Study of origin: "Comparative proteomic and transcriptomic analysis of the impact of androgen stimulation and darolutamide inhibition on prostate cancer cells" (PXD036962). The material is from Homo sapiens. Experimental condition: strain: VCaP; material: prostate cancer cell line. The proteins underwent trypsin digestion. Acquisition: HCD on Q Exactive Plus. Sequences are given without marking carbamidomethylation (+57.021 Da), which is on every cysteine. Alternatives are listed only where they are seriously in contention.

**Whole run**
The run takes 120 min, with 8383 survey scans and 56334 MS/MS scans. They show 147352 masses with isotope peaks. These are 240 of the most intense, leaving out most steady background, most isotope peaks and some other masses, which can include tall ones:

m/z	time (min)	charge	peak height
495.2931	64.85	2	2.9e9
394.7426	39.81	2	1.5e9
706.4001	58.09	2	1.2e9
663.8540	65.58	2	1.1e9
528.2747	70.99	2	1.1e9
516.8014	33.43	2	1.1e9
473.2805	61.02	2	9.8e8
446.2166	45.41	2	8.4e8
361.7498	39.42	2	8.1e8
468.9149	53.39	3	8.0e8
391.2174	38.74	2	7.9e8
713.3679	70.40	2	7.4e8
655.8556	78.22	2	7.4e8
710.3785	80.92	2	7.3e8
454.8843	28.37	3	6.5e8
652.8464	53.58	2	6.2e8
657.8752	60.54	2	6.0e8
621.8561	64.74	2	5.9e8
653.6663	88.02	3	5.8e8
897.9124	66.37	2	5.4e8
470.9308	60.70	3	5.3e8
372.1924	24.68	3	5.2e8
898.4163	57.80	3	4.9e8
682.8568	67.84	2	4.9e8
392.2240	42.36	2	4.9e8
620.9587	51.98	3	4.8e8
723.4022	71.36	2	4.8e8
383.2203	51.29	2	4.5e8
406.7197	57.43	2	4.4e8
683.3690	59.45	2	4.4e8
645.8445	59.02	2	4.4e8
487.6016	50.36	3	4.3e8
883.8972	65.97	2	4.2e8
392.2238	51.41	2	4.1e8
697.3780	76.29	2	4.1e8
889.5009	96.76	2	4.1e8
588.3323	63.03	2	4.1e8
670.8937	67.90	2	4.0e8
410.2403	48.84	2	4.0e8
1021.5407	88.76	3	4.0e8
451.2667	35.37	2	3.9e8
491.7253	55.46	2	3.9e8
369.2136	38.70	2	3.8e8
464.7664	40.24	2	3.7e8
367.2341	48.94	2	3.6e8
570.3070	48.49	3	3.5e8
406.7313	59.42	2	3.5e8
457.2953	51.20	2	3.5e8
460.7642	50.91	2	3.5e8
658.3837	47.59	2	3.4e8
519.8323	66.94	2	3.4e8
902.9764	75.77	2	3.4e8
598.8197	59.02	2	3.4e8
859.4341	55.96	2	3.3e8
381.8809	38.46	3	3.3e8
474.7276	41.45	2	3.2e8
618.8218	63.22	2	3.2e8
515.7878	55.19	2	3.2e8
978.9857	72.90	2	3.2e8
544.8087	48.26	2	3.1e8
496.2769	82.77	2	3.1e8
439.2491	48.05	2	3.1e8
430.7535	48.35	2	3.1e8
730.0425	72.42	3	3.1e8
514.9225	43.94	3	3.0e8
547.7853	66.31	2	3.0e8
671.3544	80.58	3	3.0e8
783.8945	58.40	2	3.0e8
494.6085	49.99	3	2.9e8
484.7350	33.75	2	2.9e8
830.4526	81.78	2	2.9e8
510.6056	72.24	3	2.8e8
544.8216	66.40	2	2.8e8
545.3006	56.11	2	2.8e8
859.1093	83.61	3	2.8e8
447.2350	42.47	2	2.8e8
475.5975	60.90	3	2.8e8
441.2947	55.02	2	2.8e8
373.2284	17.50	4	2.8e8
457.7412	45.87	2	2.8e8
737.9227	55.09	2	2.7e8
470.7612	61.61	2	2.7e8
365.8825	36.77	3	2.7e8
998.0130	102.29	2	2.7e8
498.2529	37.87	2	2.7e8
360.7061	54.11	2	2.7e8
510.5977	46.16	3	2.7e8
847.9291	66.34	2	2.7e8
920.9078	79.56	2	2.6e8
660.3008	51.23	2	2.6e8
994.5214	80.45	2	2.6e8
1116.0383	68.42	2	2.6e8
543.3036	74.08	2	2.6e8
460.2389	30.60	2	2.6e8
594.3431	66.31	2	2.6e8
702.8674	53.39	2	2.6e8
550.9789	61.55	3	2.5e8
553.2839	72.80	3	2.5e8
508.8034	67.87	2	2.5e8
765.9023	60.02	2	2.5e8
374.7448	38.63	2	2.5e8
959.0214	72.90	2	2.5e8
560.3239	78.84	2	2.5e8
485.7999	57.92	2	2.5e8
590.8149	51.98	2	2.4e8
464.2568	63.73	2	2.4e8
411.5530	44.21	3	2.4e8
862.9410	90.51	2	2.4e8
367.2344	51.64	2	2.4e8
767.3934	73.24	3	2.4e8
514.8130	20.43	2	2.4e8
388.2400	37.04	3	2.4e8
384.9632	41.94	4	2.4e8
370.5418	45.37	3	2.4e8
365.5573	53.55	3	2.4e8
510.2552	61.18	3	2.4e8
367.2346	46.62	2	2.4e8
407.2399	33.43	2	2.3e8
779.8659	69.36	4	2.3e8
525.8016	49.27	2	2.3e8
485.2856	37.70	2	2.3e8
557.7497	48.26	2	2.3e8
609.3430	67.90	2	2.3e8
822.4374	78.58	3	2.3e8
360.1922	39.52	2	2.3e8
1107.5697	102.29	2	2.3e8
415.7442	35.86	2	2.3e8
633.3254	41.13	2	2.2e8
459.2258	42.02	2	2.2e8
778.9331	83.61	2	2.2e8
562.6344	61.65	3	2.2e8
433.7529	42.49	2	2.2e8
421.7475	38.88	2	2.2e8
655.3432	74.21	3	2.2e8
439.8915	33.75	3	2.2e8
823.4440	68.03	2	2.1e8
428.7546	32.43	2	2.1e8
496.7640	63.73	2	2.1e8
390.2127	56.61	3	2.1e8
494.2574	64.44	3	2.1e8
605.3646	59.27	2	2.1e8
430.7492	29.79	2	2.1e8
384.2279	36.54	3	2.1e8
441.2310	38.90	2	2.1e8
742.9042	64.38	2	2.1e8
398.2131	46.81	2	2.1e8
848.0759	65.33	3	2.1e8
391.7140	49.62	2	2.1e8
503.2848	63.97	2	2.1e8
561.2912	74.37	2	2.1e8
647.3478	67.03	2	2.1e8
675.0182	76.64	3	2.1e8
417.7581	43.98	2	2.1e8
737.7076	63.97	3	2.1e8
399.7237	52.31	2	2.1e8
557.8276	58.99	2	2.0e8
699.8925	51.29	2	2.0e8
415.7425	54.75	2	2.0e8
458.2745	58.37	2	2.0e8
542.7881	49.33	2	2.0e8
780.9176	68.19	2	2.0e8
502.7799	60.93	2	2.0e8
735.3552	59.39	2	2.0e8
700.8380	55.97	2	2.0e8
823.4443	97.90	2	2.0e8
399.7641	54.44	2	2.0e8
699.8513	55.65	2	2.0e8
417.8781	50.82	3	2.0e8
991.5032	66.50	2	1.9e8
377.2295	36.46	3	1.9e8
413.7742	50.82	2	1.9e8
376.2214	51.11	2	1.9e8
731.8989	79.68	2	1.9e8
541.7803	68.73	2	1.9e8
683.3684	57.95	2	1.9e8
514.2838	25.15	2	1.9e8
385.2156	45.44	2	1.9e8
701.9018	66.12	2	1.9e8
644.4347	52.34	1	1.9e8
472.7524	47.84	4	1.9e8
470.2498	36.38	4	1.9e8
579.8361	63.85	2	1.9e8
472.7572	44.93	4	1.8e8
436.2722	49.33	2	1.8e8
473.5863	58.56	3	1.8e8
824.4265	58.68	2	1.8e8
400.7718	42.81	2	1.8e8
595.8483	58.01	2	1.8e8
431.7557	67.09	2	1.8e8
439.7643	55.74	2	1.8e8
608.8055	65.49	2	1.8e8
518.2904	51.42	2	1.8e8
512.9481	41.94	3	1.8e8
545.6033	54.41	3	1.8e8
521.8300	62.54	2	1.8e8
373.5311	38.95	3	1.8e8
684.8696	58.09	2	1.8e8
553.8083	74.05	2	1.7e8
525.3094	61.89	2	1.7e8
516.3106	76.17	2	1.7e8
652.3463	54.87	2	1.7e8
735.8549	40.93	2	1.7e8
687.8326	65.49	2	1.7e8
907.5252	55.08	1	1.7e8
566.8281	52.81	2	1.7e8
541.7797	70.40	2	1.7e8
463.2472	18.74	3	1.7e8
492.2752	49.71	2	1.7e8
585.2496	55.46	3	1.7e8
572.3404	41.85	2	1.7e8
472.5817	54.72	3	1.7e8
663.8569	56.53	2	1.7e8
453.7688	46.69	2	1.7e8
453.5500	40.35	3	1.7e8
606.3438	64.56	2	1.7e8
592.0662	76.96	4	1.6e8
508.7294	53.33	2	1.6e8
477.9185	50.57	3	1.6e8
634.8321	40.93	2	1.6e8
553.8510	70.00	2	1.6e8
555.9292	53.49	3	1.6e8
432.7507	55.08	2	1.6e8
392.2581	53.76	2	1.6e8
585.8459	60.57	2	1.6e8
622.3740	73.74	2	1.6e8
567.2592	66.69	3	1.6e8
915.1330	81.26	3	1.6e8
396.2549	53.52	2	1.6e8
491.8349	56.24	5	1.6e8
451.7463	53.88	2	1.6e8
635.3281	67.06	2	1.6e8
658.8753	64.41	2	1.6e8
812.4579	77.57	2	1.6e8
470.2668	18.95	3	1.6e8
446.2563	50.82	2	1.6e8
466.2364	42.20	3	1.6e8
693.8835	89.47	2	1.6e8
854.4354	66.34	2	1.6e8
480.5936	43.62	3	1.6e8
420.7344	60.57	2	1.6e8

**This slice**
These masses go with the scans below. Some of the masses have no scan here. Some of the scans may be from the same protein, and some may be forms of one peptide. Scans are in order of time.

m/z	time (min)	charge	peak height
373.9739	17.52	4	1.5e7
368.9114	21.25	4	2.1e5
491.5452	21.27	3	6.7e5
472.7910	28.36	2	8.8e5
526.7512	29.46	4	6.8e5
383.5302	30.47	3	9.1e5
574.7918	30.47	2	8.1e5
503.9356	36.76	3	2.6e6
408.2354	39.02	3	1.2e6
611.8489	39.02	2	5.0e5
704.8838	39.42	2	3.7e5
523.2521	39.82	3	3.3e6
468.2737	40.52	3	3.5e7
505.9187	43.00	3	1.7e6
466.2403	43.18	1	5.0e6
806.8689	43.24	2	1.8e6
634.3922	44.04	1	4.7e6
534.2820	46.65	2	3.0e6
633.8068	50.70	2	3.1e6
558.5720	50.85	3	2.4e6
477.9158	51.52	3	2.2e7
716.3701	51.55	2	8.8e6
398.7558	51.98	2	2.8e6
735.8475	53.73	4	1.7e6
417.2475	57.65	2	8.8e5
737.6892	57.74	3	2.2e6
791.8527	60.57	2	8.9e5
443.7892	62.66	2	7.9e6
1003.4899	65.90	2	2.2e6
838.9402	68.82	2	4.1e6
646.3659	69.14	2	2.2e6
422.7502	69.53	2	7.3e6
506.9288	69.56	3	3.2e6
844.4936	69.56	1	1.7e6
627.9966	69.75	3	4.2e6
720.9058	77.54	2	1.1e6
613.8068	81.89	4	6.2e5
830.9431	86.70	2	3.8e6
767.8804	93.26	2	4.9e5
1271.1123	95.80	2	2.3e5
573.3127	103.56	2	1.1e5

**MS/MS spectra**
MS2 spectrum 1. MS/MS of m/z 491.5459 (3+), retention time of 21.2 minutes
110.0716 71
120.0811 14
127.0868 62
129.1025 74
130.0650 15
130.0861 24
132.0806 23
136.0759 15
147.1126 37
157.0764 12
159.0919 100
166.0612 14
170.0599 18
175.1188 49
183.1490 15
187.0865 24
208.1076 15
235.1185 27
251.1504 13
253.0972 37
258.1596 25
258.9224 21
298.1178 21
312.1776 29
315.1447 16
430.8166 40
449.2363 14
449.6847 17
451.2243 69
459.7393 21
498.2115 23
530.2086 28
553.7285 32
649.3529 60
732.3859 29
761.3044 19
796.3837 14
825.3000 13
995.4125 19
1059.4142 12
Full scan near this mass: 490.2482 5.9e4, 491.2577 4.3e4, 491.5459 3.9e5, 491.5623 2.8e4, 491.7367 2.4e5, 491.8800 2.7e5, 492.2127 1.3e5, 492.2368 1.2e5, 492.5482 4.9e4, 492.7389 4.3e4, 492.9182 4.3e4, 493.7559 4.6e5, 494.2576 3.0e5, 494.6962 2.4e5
Interpretation: VWQPHSCM[Oxidation]M[Oxidation]HK
Est. probability: 0.90
Also possible: nothing close
Interpreted peaks:
  110.07 H immonium
  129.10 y1-H2O
  130.09 y1-NH3
  147.11 y1
  159.09 W immonium
  258.16 a2
  498.21 y8-CH4SO++
  530.21 y8++
  761.30 y6-CH4SO
  825.30 y6
  995.41 y8-CH4SO
  1059.41 y8

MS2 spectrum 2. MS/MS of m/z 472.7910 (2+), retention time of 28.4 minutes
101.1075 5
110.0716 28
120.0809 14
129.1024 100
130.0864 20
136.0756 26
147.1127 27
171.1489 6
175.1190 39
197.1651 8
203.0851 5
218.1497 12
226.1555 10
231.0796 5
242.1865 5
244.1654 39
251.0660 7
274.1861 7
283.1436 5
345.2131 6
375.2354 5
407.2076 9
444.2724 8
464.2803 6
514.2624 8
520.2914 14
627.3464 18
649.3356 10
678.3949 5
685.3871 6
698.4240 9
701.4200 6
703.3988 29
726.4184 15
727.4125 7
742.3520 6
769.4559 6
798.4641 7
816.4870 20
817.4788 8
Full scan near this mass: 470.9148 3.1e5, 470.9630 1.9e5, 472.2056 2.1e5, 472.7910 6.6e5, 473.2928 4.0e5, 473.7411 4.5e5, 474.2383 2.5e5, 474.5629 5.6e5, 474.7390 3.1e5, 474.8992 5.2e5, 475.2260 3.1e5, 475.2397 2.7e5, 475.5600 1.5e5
Interpretation: KLGSTLTPK
Est. probability: 0.99
Also possible: nothing close
Interpreted peaks:
  101.11 a1
  129.10 y1-H2O
  130.09 y1-NH3
  147.11 y1
  226.16 y2-H2O
  242.19 b2
  244.17 y2
  345.21 y3
  464.28 prec-NH3++
  685.39 y7-H2O
  701.42 b7
  703.40 y7
  798.46 b8
  816.49 y8

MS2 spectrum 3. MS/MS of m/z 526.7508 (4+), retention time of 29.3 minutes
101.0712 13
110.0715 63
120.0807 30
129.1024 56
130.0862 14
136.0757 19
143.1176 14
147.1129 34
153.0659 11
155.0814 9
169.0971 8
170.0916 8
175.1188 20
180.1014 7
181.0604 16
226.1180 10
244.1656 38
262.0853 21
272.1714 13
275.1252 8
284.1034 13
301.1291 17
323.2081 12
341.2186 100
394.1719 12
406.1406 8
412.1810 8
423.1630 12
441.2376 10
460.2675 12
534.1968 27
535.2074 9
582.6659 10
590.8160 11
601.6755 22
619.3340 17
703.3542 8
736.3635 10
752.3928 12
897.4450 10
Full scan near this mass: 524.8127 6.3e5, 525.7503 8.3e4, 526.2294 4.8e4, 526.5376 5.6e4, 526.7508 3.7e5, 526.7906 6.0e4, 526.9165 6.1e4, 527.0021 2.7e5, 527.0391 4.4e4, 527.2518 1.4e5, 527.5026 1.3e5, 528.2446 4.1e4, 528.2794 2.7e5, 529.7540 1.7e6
Interpretation: NM[Oxidation]SGQVSM[Oxidation]GPAFIHHHPPK
Est. probability: 0.99
Also possible: nothing close
Interpreted peaks:
  101.07 Q immonium
  110.07 H immonium
  120.08 F immonium
  129.10 y1-H2O
  130.09 y1-NH3
  147.11 y1
  155.08 GP internal
  169.10 PA internal
  226.12 GPA internal
  244.17 y2
  262.09 b2
  275.13 HH internal
  323.21 y3-H2O
  341.22 y3
  406.14 b4
  412.18 HHH internal
  460.27 y4-H2O
  534.20 b5
  590.82 y10++
  619.33 y11++
  736.36 y13++
  752.39 y6

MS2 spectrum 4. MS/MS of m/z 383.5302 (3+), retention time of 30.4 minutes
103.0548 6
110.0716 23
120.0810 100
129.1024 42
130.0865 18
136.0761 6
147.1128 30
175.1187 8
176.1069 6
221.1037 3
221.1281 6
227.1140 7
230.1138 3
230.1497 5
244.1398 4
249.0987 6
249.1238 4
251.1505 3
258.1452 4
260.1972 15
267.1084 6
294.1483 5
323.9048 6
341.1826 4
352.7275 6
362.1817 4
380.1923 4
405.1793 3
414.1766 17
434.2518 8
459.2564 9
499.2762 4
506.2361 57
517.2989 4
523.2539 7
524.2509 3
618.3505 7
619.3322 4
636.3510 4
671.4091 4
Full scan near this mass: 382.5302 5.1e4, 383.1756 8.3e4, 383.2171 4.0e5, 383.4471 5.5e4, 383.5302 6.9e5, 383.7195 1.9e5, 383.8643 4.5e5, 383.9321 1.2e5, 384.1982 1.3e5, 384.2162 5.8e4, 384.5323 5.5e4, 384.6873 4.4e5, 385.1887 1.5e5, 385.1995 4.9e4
Interpretation: FEHLVTQM[Oxidation]K
Est. probability: 0.99
Also possible: nothing close
Interpreted peaks:
  110.07 H immonium
  120.08 F immonium
  129.10 y1-H2O
  130.09 y1-NH3
  147.11 y1
  230.11 TQ internal
  230.15 y2-CH4SO
  249.10 EH-H2O internal
  249.12 a2
  251.15 HL internal
  267.11 EH internal
  294.15 y2
  362.18 EHL-H2O internal
  380.19 EHL internal
  405.18 y3-NH3
  414.18 b3
  459.26 y4-CH4SO
  506.24 y4-NH3
  523.25 y4
  671.41 y6-CH4SO

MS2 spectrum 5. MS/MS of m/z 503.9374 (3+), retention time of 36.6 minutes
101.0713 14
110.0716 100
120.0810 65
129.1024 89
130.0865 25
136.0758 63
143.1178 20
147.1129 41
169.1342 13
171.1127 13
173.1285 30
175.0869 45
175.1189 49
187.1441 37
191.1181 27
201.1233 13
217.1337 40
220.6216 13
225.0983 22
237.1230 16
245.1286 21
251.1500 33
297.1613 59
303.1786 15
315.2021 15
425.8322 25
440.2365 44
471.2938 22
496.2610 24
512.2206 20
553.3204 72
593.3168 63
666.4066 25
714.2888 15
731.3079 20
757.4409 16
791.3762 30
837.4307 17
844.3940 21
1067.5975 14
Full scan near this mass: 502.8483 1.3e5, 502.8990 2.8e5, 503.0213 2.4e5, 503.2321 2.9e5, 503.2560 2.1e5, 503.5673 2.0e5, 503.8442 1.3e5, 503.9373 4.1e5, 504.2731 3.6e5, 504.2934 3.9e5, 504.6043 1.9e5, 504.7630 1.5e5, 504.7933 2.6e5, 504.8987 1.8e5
Interpretation: AFSHSSNLILHQR
Est. probability: 0.99
Also possible: nothing close
Interpreted peaks:
  101.07 Q immonium
  110.07 H immonium
  120.08 F immonium
  175.12 y1
  191.12 a2
  220.62 y3++
  303.18 y2
  440.24 y3
  512.22 b5-H2O
  553.32 y4
  666.41 y5
  714.29 b7-NH3
  731.31 b7
  844.39 b8
  1067.60 y9

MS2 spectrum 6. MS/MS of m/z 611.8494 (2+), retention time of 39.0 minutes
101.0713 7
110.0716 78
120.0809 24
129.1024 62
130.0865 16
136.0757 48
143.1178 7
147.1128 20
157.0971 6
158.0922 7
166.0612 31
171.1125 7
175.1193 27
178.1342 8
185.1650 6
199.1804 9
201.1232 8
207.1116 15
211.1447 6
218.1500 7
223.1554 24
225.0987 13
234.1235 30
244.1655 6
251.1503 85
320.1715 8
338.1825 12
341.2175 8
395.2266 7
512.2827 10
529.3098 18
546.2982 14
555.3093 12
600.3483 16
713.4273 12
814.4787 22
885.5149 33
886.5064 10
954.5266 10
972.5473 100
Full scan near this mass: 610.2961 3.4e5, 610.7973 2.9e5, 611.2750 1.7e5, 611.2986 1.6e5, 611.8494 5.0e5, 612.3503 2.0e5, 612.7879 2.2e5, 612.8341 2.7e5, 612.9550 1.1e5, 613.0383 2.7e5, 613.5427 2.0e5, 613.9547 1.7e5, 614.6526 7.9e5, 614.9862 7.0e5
Interpretation: LHSATLAPIGSR
Est. probability: 0.99
Also possible: nothing close
Interpreted peaks:
  110.07 H immonium
  143.12 IG-CO internal
  158.09 y1-NH3
  171.11 IG internal
  175.12 y1
  211.14 PI internal
  223.16 a2
  225.10 HS internal
  251.15 b2
  320.17 b3-H2O
  338.18 b3
  512.28 y5-NH3
  529.31 y5
  546.30 y11-H2O++
  555.31 y11++
  600.35 y6
  713.43 y7
  814.48 y8
  885.51 y9
  972.55 y10

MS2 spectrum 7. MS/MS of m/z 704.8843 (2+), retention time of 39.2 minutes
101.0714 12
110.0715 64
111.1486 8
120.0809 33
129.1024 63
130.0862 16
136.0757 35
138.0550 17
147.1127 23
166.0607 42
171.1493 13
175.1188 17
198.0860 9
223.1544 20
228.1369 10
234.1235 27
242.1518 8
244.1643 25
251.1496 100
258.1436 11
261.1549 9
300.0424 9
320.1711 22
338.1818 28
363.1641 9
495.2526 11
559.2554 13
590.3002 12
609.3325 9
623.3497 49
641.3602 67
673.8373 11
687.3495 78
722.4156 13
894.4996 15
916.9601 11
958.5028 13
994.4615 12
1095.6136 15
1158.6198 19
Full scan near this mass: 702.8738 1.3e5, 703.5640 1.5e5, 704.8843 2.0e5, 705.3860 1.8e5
Interpretation: IHSITGLPPAM[Oxidation]QK
Est. probability: 0.99
Also possible: nothing close
Interpreted peaks:
  101.07 Q immonium
  110.07 H immonium
  129.10 y1-H2O
  130.09 y1-NH3
  147.11 y1
  223.15 a2
  251.15 b2
  258.14 y2-NH3
  320.17 b3-H2O
  338.18 b3
  590.30 y5
  609.33 b6
  623.35 y6-CH4SO
  687.35 y6
  722.42 b7
  894.50 y9-CH4SO
  958.50 y9
  1158.62 y11

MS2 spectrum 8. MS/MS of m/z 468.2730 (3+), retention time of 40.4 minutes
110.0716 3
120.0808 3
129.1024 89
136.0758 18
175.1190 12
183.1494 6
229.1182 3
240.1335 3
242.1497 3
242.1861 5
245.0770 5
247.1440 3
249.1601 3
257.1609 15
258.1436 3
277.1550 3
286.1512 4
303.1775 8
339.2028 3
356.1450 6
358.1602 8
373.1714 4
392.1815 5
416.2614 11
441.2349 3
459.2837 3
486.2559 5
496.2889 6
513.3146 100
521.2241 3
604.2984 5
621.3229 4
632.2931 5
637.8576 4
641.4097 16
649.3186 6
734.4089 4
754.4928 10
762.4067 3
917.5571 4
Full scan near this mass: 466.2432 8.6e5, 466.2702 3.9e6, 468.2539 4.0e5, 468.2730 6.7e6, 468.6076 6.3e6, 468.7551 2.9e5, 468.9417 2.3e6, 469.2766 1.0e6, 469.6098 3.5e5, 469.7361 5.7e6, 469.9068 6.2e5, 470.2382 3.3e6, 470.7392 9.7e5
Interpretation: KEDLYLKPIQR
Est. probability: 0.99
Also possible: nothing close
Interpreted peaks:
  136.08 Y immonium
  175.12 y1
  229.12 DL internal
  240.13 b2-H2O
  242.15 IQ internal
  242.19 LK internal
  245.08 ED internal
  249.16 LY-CO internal
  257.16 y4++
  258.14 b2
  277.16 LY internal
  286.15 y2-NH3
  303.18 y2
  339.20 PIQ internal
  356.15 b3-NH3
  358.16 EDL internal
  373.17 b3
  392.18 DLY internal
  416.26 y3
  459.28 y7++
  486.26 b4
  496.29 y4-NH3
  513.31 y4
  521.22 EDLY internal
  621.32 a5
  632.29 b5-NH3
  637.86 y10++
  641.41 y5
  649.32 b5
  734.41 a6
  754.49 y6
  762.41 b6
  917.56 y7

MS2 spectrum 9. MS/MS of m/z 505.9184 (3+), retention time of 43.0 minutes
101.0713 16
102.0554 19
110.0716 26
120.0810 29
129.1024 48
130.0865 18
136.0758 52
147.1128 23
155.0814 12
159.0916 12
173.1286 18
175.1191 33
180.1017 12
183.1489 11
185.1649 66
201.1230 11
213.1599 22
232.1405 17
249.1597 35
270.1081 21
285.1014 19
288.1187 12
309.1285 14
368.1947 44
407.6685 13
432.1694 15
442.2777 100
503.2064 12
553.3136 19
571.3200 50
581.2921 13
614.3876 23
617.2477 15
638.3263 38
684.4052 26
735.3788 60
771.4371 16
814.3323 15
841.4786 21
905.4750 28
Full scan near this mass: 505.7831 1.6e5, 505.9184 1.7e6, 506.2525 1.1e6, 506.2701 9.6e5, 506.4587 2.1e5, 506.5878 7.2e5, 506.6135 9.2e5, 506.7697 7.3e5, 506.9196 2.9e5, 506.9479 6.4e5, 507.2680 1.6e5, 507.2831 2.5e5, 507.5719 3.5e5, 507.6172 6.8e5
Interpretation: M[Oxidation]HFANQSIEPLGR
Est. probability: 0.99
Also possible: nothing close
Interpreted peaks:
  101.07 Q immonium
  102.06 E immonium
  110.07 H immonium
  120.08 F immonium
  175.12 y1
  232.14 y2
  285.10 b2
  309.13 b5++
  407.67 b7-H2O++
  432.17 b3
  442.28 y4
  503.21 b4
  553.31 y5-H2O
  571.32 y5
  617.25 b5
  684.41 y6
  771.44 y7
  814.33 b7-H2O

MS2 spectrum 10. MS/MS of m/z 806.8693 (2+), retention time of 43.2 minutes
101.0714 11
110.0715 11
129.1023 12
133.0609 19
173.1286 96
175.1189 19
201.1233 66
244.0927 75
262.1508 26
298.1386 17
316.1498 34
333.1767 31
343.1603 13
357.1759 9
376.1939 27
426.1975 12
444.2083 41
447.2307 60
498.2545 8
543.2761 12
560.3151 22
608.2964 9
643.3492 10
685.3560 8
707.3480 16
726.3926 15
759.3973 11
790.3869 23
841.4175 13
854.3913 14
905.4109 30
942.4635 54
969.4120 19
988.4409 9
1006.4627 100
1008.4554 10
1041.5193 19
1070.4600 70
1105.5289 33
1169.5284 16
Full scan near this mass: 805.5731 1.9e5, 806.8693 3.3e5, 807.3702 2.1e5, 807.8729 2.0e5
Interpretation: SLDQVTDM[Oxidation]M[Oxidation]IANSR
Est. probability: 0.99
Also possible: nothing close
Interpreted peaks:
  101.07 Q immonium
  173.13 a2
  175.12 y1
  201.12 b2
  244.09 DQ internal
  262.15 y2
  298.14 b3-H2O
  316.15 b3
  343.16 DQV internal
  357.18 LDQ internal
  376.19 y3
  426.20 b4-H2O
  444.21 b4
  447.23 y4
  543.28 b5
  560.32 y5
  643.35 y6-CH4SO
  707.35 y6
  790.39 y7-CH4SO
  854.39 y7
  905.41 y8-CH4SO
  969.41 y8
  1006.46 y9-CH4SO
  1070.46 y9
  1105.53 y10-CH4SO
  1169.53 y10

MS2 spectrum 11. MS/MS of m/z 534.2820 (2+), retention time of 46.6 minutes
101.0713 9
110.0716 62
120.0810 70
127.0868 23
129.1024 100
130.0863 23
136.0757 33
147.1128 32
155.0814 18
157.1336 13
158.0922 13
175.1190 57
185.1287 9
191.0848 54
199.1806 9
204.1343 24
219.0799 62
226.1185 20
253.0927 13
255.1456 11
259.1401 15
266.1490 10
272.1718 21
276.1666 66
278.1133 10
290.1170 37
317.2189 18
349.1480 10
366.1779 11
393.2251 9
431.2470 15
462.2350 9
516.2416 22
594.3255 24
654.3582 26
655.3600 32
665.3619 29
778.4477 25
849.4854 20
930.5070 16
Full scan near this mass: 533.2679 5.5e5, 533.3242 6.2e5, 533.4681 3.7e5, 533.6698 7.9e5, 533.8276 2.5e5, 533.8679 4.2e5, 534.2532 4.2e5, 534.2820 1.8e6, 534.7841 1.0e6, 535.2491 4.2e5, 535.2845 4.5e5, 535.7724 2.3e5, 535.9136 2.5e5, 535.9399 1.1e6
Interpretation: M[Oxidation]AALAYNLGK
Est. probability: 0.99
Also possible: nothing close
Interpreted peaks:
  129.10 y1-H2O
  130.09 y1-NH3
  136.08 Y immonium
  147.11 y1
  155.08 b2-CH4SO
  191.08 a2
  204.13 y2
  219.08 b2
  226.12 b3-CH4SO
  290.12 b3
  317.22 y3
  349.15 AYN internal
  462.24 LAYN internal
  594.33 y5
  665.36 y6
  778.45 y7
  849.49 y8

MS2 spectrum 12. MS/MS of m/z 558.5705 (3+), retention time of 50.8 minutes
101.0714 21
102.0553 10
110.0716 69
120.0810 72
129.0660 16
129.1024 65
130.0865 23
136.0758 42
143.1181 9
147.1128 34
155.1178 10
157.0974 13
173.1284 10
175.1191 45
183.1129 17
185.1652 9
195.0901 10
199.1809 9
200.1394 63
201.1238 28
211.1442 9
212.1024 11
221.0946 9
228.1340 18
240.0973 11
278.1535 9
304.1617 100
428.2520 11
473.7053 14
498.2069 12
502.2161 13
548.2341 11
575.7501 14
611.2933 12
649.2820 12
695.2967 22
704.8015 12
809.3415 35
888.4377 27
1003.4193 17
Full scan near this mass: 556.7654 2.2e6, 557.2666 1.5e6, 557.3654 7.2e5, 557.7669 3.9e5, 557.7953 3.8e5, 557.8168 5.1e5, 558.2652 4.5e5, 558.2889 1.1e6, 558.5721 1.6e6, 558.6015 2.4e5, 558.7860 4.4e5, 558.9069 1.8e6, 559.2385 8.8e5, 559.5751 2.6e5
Interpretation: M[Oxidation]TQFFGHNFEDER
Est. probability: 0.99
Also possible: nothing close
Interpreted peaks:
  101.07 Q immonium
  102.06 E immonium
  110.07 H immonium
  120.08 F immonium
  175.12 y1
  221.09 a2
  304.16 y2
  473.71 y7++
  502.22 y8++
  548.23 y4
  575.75 y9++
  649.28 y10++
  695.30 y5
  704.80 y11-NH3++
  809.34 y6
  1003.42 y8

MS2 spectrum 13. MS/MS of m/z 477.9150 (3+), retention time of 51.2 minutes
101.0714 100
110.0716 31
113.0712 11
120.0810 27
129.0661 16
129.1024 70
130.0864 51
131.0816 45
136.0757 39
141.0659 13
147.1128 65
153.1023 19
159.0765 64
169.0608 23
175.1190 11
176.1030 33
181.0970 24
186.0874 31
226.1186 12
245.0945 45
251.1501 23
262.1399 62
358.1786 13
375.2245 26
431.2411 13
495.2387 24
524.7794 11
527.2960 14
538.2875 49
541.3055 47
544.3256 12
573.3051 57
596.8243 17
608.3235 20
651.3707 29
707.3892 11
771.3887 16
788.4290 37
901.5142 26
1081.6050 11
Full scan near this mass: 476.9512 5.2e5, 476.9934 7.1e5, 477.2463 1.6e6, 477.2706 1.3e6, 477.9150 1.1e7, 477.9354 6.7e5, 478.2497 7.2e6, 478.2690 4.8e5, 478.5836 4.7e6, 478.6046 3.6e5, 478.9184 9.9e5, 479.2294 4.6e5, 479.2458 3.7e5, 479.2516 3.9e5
Interpretation: TGQPM[Oxidation]IHIYLDK
Est. probability: 0.99
Also possible: nothing close
Interpreted peaks:
  101.07 Q immonium
  110.07 H immonium
  129.10 y1-H2O
  130.09 y1-NH3
  131.08 a2
  136.08 Y immonium
  141.07 b2-H2O
  147.11 y1
  159.08 b2
  186.09 GQ internal
  226.12 QP internal
  245.09 PM[Oxidation] internal
  251.15 IH internal
  262.14 y2
  358.18 PM[Oxidation]I internal
  375.22 y3
  495.24 PM[Oxidation]IH internal
  524.78 y8++
  527.30 IHIY internal
  538.29 y4
  541.31 y9-CH4SO++
  573.31 y9++
  608.32 PM[Oxidation]IHI internal
  651.37 y5
  771.39 PM[Oxidation]IHIY internal
  788.43 y6
  901.51 y7
  1081.61 y9-CH4SO

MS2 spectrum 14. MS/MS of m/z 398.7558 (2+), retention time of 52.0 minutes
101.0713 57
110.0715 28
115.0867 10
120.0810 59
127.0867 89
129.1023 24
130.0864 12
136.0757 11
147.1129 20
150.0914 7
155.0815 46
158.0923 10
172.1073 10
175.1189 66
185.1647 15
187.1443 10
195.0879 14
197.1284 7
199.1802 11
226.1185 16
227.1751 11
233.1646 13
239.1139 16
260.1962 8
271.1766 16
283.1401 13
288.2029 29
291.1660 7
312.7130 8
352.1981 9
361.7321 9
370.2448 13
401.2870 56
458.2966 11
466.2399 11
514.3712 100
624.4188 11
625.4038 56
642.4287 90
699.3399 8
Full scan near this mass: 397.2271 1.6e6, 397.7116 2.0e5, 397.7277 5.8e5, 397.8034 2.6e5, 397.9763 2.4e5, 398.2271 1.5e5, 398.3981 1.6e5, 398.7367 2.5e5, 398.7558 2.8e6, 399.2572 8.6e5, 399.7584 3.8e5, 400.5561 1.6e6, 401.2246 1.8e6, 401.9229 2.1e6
Interpretation: GPQLLLR
Est. probability: 0.99
Also possible: nothing close
Interpreted peaks:
  101.07 Q immonium
  127.09 a2
  155.08 b2
  158.09 y1-NH3
  175.12 y1
  199.18 LL-CO internal
  226.12 PQ internal
  227.18 LL internal
  271.18 y2-NH3
  283.14 b3
  288.20 y2
  361.73 y6-NH3++
  370.24 y6++
  401.29 y3
  514.37 y4
  625.40 y5-NH3
  642.43 y5

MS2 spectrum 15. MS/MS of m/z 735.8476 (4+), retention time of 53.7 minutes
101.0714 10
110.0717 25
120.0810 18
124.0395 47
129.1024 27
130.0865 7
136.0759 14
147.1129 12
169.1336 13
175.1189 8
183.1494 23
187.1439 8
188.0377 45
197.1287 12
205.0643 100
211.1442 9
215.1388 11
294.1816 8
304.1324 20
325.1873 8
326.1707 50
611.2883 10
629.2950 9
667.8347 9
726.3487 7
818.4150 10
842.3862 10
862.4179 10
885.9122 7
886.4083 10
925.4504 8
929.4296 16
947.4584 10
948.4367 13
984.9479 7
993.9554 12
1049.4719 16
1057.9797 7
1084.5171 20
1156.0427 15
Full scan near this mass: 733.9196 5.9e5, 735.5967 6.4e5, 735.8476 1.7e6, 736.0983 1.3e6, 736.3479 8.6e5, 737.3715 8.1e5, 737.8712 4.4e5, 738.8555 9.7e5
Interpretation: GM[Oxidation]VPLDPVQESSSFDLHHEATQSHFK with an M+1 precursor
Est. probability: 0.99
Also possible: nothing close
Interpreted peaks:
  101.07 Q immonium
  110.07 H immonium
  120.08 F immonium
  129.10 y1-H2O
  130.09 y1-NH3
  147.11 y1
  169.13 VP-CO internal
  183.15 PL-CO internal
  197.13 VP internal
  205.06 b2
  211.14 PL internal
  294.18 y2
  304.13 b3
  325.19 PVQ internal
  326.17 PLD internal
  611.29 y10++
  629.30 b6
  667.83 y11++
  726.35 b7
  818.42 y7
  885.91 y15++
  886.41 y15++ isotope
  929.43 y16++
  947.46 y8
  984.95 y17-H2O++
  993.96 y17++
  1049.47 y18-NH3++
  1057.98 y18++
  1084.52 y9
  1156.04 y20++

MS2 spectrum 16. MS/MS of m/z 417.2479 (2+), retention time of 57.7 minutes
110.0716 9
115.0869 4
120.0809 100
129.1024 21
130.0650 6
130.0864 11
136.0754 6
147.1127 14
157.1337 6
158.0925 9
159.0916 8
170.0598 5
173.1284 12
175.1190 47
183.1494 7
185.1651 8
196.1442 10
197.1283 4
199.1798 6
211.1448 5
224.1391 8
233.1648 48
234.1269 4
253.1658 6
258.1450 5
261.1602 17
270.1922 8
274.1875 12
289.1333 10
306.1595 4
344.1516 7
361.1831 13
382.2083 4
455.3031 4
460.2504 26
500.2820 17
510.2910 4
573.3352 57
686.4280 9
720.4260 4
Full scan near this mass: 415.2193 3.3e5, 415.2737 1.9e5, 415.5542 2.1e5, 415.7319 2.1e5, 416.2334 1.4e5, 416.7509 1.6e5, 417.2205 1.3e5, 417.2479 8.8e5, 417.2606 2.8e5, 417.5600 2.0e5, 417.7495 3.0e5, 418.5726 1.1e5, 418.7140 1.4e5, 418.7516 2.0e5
Interpretation: FLLVGER
Est. probability: 0.98
Also possible: nothing close
Interpreted peaks:
  120.08 F immonium
  158.09 y1-NH3
  175.12 y1
  233.16 a2
  261.16 b2
  361.18 y3
  455.30 b4-H2O
  460.25 y4
  573.34 y5

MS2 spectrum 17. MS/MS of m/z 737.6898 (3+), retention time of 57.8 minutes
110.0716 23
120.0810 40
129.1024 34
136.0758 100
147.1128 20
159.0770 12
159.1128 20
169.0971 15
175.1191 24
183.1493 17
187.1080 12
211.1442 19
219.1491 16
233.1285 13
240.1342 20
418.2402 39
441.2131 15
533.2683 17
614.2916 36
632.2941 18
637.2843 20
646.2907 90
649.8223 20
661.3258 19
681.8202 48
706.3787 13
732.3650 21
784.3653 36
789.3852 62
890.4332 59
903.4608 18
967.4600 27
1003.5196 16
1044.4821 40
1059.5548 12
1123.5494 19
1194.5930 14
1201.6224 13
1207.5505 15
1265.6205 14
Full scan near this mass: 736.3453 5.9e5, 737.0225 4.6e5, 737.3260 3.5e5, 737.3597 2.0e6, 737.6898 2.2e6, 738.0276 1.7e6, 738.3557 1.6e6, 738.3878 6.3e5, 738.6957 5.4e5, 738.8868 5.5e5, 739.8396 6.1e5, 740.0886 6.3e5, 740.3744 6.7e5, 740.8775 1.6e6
Interpretation: M[Oxidation]TSHPTLPYYLTGAQDGSVR with an M+1 precursor
Est. probability: 0.98
Also possible: nothing close
Interpreted peaks:
  110.07 H immonium
  136.08 Y immonium
  159.08 TG internal
  159.11 SV-CO internal
  169.10 SV-H2O internal
  175.12 y1
  183.15 LP-CO internal
  187.11 SV internal
  211.14 LP internal
  418.24 y4
  441.21 b8++
  533.27 y5
  661.33 y6
  732.37 y7
  784.37 b7
  789.39 y8
  890.43 y9
  1003.52 y10
  1044.48 b9
  1207.55 b10

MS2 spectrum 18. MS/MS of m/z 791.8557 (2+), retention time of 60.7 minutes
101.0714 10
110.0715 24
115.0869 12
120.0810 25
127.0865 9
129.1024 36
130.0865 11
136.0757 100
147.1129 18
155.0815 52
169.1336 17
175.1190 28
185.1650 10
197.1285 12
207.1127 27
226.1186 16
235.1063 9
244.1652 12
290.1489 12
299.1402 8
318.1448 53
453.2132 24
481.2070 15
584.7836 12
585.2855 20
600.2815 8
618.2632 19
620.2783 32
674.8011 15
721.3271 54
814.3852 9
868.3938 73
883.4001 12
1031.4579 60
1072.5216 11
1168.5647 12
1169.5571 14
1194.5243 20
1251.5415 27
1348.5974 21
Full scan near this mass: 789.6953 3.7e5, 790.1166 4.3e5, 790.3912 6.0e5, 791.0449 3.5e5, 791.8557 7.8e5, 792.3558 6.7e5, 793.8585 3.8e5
Interpretation: AYPGYYFTGD[Dehydrated]GAYR
Est. probability: 0.85
Also possible: nothing close
Interpreted peaks:
  120.08 F immonium
  127.09 PG-CO internal
  136.08 Y immonium
  155.08 PG internal
  175.12 y1
  207.11 a2
  235.11 b2
  318.14 YPG internal
  481.21 YPGY internal
  620.28 y6
  674.80 y12++
  721.33 y7
  868.39 y8
  1031.46 y9
  1194.52 y10
  1251.54 y11
  1348.60 y12

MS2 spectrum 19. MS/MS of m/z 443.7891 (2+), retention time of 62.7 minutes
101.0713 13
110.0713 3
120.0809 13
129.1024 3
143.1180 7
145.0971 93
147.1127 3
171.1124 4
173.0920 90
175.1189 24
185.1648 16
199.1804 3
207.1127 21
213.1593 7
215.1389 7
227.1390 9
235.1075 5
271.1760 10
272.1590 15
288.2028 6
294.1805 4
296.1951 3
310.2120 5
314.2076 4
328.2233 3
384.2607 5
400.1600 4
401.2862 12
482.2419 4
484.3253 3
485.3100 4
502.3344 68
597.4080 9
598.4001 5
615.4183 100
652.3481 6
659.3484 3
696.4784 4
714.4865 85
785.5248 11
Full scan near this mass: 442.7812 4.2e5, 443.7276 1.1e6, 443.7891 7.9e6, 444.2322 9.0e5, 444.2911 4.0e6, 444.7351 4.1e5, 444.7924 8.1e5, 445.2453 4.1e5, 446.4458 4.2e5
Interpretation: TAVLTLIR
Est. probability: 0.99
Also possible: nothing close
Interpreted peaks:
  143.12 AV-CO internal
  145.10 a2
  171.11 AV internal
  173.09 b2
  175.12 y1
  185.16 VL-CO internal
  213.16 VL internal
  215.14 LT internal
  271.18 y2-NH3
  272.16 b3
  288.20 y2
  296.20 VLT-H2O internal
  310.21 LTL-H2O internal
  314.21 VLT internal
  328.22 LTL internal
  384.26 y3-NH3
  401.29 y3
  484.33 y4-H2O
  485.31 y4-NH3
  502.33 y4
  597.41 y5-H2O
  615.42 y5
  696.48 y6-H2O
  714.49 y6
  785.52 y7

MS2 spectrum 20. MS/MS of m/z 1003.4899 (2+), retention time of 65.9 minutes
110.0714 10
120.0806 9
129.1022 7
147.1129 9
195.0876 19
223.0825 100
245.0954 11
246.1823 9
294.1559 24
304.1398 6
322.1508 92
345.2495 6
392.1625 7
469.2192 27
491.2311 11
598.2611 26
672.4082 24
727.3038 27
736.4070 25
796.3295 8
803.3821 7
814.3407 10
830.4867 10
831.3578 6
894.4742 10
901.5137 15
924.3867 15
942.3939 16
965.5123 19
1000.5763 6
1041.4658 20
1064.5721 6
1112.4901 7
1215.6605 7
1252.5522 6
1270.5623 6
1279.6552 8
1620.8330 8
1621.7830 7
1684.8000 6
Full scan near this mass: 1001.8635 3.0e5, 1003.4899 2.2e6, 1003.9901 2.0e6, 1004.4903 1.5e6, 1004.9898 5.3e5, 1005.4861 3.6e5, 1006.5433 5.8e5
Interpretation: [Formyl]-GHVFEESQVAGTPM[Oxidation]FVVK
Est. probability: 0.85
Also possible: nothing close
Interpreted peaks:
  110.07 H immonium
  120.08 F immonium
  129.10 y1-H2O
  147.11 y1
  195.09 a2
  223.08 b2
  245.10 PM[Oxidation] internal
  246.18 y2
  294.16 a3
  304.14 b3-H2O
  322.15 b3
  345.25 y3
  392.16 PM[Oxidation]F internal
  469.22 b4
  491.23 PM[Oxidation]FV internal
  598.26 b5
  672.41 y6-CH4SO
  727.30 b6
  736.41 y6
  796.33 b7-H2O
  814.34 b7
  831.36 b15++
  894.47 y8
  901.51 y9-CH4SO
  924.39 b8-H2O
  942.39 b8
  965.51 y9
  1000.58 y10-CH4SO
  1041.47 b9
  1064.57 y10
  1112.49 b10
  1252.55 b12-H2O
  1270.56 b12
  1620.83 y15-CH4SO

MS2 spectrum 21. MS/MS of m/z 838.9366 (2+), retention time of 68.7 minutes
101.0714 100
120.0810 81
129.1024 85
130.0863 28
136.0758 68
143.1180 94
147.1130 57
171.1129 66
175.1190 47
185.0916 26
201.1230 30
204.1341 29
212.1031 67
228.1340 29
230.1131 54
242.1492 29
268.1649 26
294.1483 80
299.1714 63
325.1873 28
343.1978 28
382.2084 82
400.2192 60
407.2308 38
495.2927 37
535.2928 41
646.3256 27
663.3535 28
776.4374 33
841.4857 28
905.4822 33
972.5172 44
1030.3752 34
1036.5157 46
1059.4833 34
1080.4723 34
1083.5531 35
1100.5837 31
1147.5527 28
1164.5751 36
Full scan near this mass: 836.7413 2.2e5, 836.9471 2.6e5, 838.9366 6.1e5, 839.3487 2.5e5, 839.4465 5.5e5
Interpretation: AVQTLQMELQQIM[Oxidation]K
Est. probability: 0.99
Also possible: nothing close
Interpreted peaks:
  101.07 Q immonium
  129.10 y1-H2O
  130.09 y1-NH3
  143.12 a2
  147.11 y1
  171.11 b2
  212.10 QT-H2O internal
  228.13 VQ internal
  230.11 QT internal
  242.15 LQ internal
  294.15 y2
  299.17 b3
  325.19 QTL-H2O internal
  343.20 QTL internal
  382.21 b4-H2O
  400.22 b4
  407.23 y3
  495.29 b5-H2O
  535.29 y4
  646.33 y5-NH3
  663.35 y5
  776.44 y6
  905.48 y7
  972.52 y8-CH4SO
  1036.52 y8
  1100.58 y9-CH4SO
  1147.55 y9-NH3
  1164.58 y9

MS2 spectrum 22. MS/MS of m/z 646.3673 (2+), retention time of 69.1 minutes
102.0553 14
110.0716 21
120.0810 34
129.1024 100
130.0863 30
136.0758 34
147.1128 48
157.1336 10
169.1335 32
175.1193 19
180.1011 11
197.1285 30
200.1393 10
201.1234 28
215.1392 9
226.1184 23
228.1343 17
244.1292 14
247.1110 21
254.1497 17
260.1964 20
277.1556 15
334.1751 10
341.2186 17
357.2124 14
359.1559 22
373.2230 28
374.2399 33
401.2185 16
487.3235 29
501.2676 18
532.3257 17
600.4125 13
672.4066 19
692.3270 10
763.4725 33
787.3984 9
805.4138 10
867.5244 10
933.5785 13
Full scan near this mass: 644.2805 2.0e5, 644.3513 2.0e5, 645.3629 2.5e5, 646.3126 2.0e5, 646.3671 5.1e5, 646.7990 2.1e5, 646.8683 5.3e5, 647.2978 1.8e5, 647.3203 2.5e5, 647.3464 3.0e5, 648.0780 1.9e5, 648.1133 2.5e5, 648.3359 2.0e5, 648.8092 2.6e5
Interpretation: [Formyl]-KSDGIYIINLK
Est. probability: 0.70
Also possible: KS[Formyl]DGIYIINLK, probability 0.15
The peaks do not settle the modification site.
Interpreted peaks (first sequence):
  129.10 a1
  130.09 y1-NH3
  136.08 Y immonium
  147.11 y1
  200.14 IN-CO internal
  226.12 b2-H2O
  228.13 IN internal
  244.13 b2
  260.20 y2
  277.16 IY internal
  334.18 GIY internal
  341.22 IIN internal
  357.21 y3-NH3
  359.16 b3
  374.24 y3
  487.32 y4
  600.41 y5
  692.33 b6
  763.47 y6
  787.40 b7-H2O
  805.41 b7
  933.58 y8

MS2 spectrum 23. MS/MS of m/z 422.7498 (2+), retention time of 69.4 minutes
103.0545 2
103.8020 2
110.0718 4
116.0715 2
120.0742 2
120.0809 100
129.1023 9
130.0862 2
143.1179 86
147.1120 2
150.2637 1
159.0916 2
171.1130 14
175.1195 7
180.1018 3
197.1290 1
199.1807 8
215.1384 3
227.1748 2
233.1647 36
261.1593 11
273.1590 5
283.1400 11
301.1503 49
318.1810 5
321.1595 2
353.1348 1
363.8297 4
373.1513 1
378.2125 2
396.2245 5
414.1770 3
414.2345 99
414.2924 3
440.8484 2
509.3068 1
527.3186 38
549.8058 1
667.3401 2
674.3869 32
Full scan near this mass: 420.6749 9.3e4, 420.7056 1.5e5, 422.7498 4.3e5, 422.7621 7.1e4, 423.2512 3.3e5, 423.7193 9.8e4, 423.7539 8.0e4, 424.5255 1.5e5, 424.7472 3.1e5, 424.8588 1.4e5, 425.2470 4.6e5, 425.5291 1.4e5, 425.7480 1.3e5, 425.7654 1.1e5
Interpretation: GLFIID[Dehydrated]GK
Est. probability: 0.90
Also possible: nothing close
Interpreted peaks:
  120.08 F immonium
  129.10 y1-H2O
  130.09 y1-NH3
  143.12 a2
  147.11 y1
  171.11 b2
  199.18 II-CO internal
  227.17 II internal
  233.16 LF-CO internal
  261.16 LF internal
  283.14 y3-H2O
  301.15 y3
  318.18 b3
  396.22 y4-H2O
  414.23 y4
  509.31 y5-H2O
  527.32 y5
  674.39 y6

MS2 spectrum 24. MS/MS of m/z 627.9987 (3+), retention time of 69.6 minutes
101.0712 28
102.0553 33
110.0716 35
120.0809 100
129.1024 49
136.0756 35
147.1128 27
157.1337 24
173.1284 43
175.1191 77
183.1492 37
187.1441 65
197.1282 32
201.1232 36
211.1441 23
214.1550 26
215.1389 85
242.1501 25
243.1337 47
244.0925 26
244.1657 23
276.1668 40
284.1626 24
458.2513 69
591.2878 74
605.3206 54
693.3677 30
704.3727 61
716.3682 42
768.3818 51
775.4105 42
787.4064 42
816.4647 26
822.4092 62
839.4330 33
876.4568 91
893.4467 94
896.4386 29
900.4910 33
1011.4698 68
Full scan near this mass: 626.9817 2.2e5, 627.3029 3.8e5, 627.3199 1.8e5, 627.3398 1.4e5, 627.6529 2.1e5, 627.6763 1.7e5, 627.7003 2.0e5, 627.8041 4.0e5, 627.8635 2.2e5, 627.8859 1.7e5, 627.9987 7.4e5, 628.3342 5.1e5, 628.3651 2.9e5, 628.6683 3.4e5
Interpretation: RPLPGGDEAITAIWETR
Est. probability: 0.99
Also possible: nothing close
Interpreted peaks:
  102.06 E immonium
  175.12 y1
  276.17 y2
  591.29 y4
  693.37 b7
  704.37 y5
  775.41 y6
  822.41 b8
  876.46 y7
  893.45 b9

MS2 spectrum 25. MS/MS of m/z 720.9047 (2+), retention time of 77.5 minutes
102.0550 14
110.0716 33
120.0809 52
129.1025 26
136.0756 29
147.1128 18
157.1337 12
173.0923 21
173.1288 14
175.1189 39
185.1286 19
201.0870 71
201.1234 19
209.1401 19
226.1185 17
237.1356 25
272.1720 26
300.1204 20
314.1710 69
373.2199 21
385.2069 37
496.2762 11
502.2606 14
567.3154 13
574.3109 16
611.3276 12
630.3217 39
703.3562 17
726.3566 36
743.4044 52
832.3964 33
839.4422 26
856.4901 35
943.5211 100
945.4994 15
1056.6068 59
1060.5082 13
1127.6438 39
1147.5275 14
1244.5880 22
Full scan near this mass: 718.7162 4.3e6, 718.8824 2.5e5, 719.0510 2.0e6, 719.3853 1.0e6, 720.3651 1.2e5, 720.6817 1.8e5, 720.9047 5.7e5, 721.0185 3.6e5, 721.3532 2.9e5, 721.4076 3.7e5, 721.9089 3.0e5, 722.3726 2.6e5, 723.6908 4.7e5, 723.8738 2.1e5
Interpretation: AELALSLLQETPR
Est. probability: 0.99
Also possible: nothing close
Interpreted peaks:
  102.06 E immonium
  157.13 LA-CO internal
  173.09 a2
  173.13 LS-CO internal
  175.12 y1
  185.13 LA internal
  201.09 b2
  201.12 LS internal
  272.17 y2
  314.17 b3
  373.22 y3
  385.21 b4
  502.26 y4
  567.32 b6-H2O
  630.32 y5
  743.40 y6
  856.49 y7
  943.52 y8
  1056.61 y9
  1127.64 y10

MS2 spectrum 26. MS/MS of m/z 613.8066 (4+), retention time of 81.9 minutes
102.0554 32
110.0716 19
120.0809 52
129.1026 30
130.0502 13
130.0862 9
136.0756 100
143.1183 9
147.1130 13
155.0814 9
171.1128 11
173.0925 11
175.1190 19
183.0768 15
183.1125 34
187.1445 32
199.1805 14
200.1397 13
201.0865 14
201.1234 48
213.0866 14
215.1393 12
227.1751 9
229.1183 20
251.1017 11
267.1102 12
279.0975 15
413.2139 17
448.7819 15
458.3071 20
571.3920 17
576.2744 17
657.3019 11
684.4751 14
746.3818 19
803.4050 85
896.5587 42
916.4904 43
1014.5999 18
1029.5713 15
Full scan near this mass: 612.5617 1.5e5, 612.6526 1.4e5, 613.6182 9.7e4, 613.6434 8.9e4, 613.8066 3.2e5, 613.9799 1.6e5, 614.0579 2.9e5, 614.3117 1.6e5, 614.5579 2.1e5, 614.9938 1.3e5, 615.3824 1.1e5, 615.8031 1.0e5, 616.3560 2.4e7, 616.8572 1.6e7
Interpretation: EVVNM[Oxidation]KEDALDYLIGGLYHEK
Est. probability: 0.90
Also possible: nothing close
Interpreted peaks:
  102.06 a1
  110.07 H immonium
  129.10 y1-H2O
  130.09 y1-NH3
  136.08 Y immonium
  143.12 IG-CO internal
  147.11 y1
  171.11 IG internal
  199.18 LI-CO internal
  201.12 a2
  227.18 LI internal
  229.12 b2
  251.10 DY-CO internal
  267.11 HE internal
  279.10 DY internal
  413.21 y3
  576.27 y4
  746.38 y6
  803.41 y7
  916.49 y8
  1029.57 y9

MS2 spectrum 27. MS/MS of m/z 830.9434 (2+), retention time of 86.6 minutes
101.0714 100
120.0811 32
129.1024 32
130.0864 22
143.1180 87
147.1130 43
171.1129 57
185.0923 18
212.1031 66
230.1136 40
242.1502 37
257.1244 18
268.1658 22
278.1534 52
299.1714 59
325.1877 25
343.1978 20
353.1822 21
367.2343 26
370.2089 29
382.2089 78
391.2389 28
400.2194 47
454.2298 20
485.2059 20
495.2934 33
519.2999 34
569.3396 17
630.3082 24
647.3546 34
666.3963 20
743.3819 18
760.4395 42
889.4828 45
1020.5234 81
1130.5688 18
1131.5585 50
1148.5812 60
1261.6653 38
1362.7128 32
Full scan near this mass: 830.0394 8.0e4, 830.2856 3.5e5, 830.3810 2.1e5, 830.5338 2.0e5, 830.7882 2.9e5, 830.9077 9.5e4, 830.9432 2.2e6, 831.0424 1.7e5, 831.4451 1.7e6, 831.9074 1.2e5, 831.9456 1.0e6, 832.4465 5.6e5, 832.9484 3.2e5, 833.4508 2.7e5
Relative to scan 21, this peptide measures about 15.99 Da lighter. Shared peaks include that scan's b2, b3, b4 and y1. Shifted by that mass: scan 21's y2 to 278.15, y3 to 391.24, y4 to 519.30, y5 to 647.35, y6 to 760.44.
Interpretation: AVQTLQMELQQIMK
Est. probability: 0.99
Also possible: nothing close
Interpreted peaks:
  101.07 Q immonium
  129.10 y1-H2O
  130.09 y1-NH3
  143.12 a2
  147.11 y1
  171.11 b2
  212.10 QT-H2O internal
  230.11 QT internal
  242.15 LQ internal
  257.12 QQ internal
  278.15 y2
  299.17 b3
  325.19 QTL-H2O internal
  343.20 QTL internal
  370.21 LQQ internal
  382.21 b4-H2O
  391.24 y3
  400.22 b4
  495.29 b5-H2O
  519.30 y4
  647.35 y5
  760.44 y6
  889.48 y7
  1020.52 y8
  1130.57 y9-H2O
  1131.56 y9-NH3
  1148.58 y9
  1261.67 y10
  1362.71 y11

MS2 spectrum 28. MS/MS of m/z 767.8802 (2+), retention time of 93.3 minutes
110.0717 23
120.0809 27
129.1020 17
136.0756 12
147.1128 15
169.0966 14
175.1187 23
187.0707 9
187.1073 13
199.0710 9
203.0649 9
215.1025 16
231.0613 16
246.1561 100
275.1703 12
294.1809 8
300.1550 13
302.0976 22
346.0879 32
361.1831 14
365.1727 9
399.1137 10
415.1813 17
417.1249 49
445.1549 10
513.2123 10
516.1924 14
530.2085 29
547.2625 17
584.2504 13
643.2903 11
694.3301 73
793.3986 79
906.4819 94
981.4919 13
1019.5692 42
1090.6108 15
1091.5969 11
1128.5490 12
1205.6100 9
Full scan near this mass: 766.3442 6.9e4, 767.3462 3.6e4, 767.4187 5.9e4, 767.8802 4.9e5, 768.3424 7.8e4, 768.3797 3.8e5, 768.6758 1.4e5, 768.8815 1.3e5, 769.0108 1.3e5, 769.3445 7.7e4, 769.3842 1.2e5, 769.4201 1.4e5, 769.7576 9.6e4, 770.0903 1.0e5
Interpretation: VDDDALLVFWDAR
Est. probability: 0.99
Also possible: nothing close
Interpreted peaks:
  120.08 F immonium
  175.12 y1
  187.07 DA internal
  187.11 a2
  203.06 DD-CO internal
  215.10 b2
  231.06 DD internal
  246.16 y2
  300.16 DAL internal
  302.10 DDA internal
  346.09 DDD internal
  361.18 y3
  415.18 DDAL internal
  417.12 DDDA internal
  445.15 b4
  516.19 b5
  547.26 y4
  694.33 y5
  793.40 y6
  906.48 y7
  1019.57 y8
  1090.61 y9

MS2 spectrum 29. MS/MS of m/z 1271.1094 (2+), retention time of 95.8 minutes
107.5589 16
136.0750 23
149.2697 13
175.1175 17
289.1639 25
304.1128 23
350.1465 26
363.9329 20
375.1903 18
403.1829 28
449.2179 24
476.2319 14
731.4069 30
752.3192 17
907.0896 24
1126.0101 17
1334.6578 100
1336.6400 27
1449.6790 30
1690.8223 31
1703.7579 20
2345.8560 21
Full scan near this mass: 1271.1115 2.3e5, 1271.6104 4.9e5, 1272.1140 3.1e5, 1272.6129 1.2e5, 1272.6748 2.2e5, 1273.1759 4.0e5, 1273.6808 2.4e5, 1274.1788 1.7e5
Interpretation: TSDVYWVLQDPVYEDLLSENR
Est. probability: 0.90
Also possible: nothing close
Interpreted peaks:
  136.08 Y immonium
  175.12 y1
  289.16 y2
  304.11 b3
  350.15 YW internal
  403.18 b4
  449.22 VYW internal
  731.41 y6
  752.32 b6
  1334.66 y11
  1449.68 y12
  1690.82 y14

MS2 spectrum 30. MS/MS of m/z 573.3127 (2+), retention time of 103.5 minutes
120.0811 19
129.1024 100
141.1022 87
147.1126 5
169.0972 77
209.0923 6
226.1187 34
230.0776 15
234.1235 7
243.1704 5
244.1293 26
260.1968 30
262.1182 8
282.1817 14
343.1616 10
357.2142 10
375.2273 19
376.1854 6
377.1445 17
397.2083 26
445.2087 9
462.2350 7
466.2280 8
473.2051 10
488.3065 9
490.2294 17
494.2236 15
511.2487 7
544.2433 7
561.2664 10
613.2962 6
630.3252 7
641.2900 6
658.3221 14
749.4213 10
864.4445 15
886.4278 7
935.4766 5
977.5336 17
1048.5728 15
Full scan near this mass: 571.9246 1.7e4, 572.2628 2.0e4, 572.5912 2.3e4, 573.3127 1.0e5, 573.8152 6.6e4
Interpretation: PALDNFLDKL
Est. probability: 0.99
Also possible: nothing close
Interpreted peaks:
  120.08 F immonium
  141.10 a2
  169.10 b2
  230.08 DN internal
  234.12 NF-CO internal
  243.17 y2-NH3
  244.13 DK internal
  260.20 y2
  262.12 NF internal
  282.18 b3
  343.16 LDN internal
  357.21 y3-H2O
  375.23 y3
  376.19 FLD internal
  377.14 DNF internal
  397.21 b4
  488.31 y4
  490.23 LDNF internal
  494.22 b5-NH3
  511.25 b5
  630.33 a6
  641.29 b6-NH3
  658.32 b6
  749.42 y6
  864.44 y7
  886.43 b8
  977.53 y8
  1048.57 y9

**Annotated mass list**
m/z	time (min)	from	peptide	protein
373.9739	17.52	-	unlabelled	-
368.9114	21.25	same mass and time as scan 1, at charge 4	VWQPHSCM[Oxidation]M[Oxidation]HK	CASD1
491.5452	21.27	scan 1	VWQPHSCM[Oxidation]M[Oxidation]HK	CASD1
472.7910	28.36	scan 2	KLGSTLTPK	TACC1
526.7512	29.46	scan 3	NM[Oxidation]SGQVSM[Oxidation]GPAFIHHHPPK	TAB2
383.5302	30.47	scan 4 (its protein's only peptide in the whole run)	FEHLVTQM[Oxidation]K	GTPBP2 (rests on one peptide)
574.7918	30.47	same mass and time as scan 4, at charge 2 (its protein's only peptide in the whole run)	FEHLVTQM[Oxidation]K	GTPBP2 (rests on one peptide)
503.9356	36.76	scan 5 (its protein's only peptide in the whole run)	AFSHSSNLILHQR	ZKSCAN1 (rests on one peptide)
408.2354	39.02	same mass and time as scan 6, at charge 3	LHSATLAPIGSR	NUDT22
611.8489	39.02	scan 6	LHSATLAPIGSR	NUDT22
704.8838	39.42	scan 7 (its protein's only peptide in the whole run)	IHSITGLPPAM[Oxidation]QK	UBFD1 (rests on one peptide)
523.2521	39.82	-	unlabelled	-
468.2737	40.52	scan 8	KEDLYLKPIQR	EEF2
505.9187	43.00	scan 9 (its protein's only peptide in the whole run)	M[Oxidation]HFANQSIEPLGR	CFAP36 (rests on one peptide)
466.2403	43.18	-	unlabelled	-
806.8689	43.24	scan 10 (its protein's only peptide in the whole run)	SLDQVTDM[Oxidation]M[Oxidation]IANSR	PARD6B (rests on one peptide)
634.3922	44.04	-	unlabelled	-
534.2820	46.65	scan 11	M[Oxidation]AALAYNLGK	CASD1
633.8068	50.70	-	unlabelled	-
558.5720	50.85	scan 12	M[Oxidation]TQFFGHNFEDER	DMXL1
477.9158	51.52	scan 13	TGQPM[Oxidation]IHIYLDK	EWSR1
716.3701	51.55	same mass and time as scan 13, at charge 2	TGQPM[Oxidation]IHIYLDK	EWSR1
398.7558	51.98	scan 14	GPQLLLR	NUDT22
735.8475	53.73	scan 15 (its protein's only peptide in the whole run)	GM[Oxidation]VPLDPVQESSSFDLHHEATQSHFK with an M+1 precursor	ZKSCAN1 (rests on one peptide)
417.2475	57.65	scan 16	FLLVGER	KNTC1
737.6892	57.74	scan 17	M[Oxidation]TSHPTLPYYLTGAQDGSVR with an M+1 precursor	DMXL1
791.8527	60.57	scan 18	AYPGYYFTGD[Dehydrated]GAYR	ACSS1
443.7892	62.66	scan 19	TAVLTLIR	TACC1
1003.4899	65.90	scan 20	[Formyl]-GHVFEESQVAGTPM[Oxidation]FVVK	EEF2
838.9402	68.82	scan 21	AVQTLQMELQQIM[Oxidation]K	GFPT1
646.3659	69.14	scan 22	[Formyl]-KSDGIYIINLK (site uncertain)	RPSA2 (or a close relative)
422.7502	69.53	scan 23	GLFIID[Dehydrated]GK	PRDX2
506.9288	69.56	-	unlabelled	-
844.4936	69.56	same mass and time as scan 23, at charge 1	GLFIID[Dehydrated]GK	PRDX2
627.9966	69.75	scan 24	RPLPGGDEAITAIWETR	NUDT22
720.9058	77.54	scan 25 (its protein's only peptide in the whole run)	AELALSLLQETPR	RNF31 (rests on one peptide)
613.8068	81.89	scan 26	EVVNM[Oxidation]KEDALDYLIGGLYHEK	WDR89
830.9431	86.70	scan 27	AVQTLQMELQQIMK	GFPT1
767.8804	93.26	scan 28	VDDDALLVFWDAR	WDR89
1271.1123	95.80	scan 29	TSDVYWVLQDPVYEDLLSENR	CASD1
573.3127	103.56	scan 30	PALDNFLDKL	EEF2

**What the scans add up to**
- Scans 1, 11 and 29: 3 peptides of N-acetylneuraminate (7)9-O-acetyltransferase (CASD1, Q96PB1). These scans cover residues 1-10, 63-73 and 201-221 of its 797 residues.
- Scans 2 and 19: 2 peptides of Transforming acidic coiled-coil-containing protein 1 (TACC1, O75410). These scans cover residues 344-352 and 604-611 of its 805 residues.
- Scans 5 and 15: 2 peptides of Zinc finger protein with KRAB and SCAN domains 1 (ZKSCAN1, P17029). These scans cover residues 156-181 and 441-453 of its 563 residues.
- Scans 6, 14 and 24: 3 peptides of Uridine diphosphate glucose pyrophosphatase NUDT22 (NUDT22, Q9BRQ3). These scans cover residues 32-48 and 63-81 of its 303 residues.
- Scans 8, 20 and 30: 3 peptides of Elongation factor 2 (EEF2, P13639). These scans cover residues 439-449, 768-785 and 849-858 of its 858 residues.
- Scans 12 and 17: 2 peptides of DmX-like protein 1 (DMXL1, Q9Y485). These scans cover residues 1664-1676 and 2750-2769 of its 3027 residues.
- Scans 26 and 28: 2 peptides of WD repeat-containing protein 89 (WDR89, Q96FK6). These scans cover residues 137-149 and 265-285 of its 387 residues.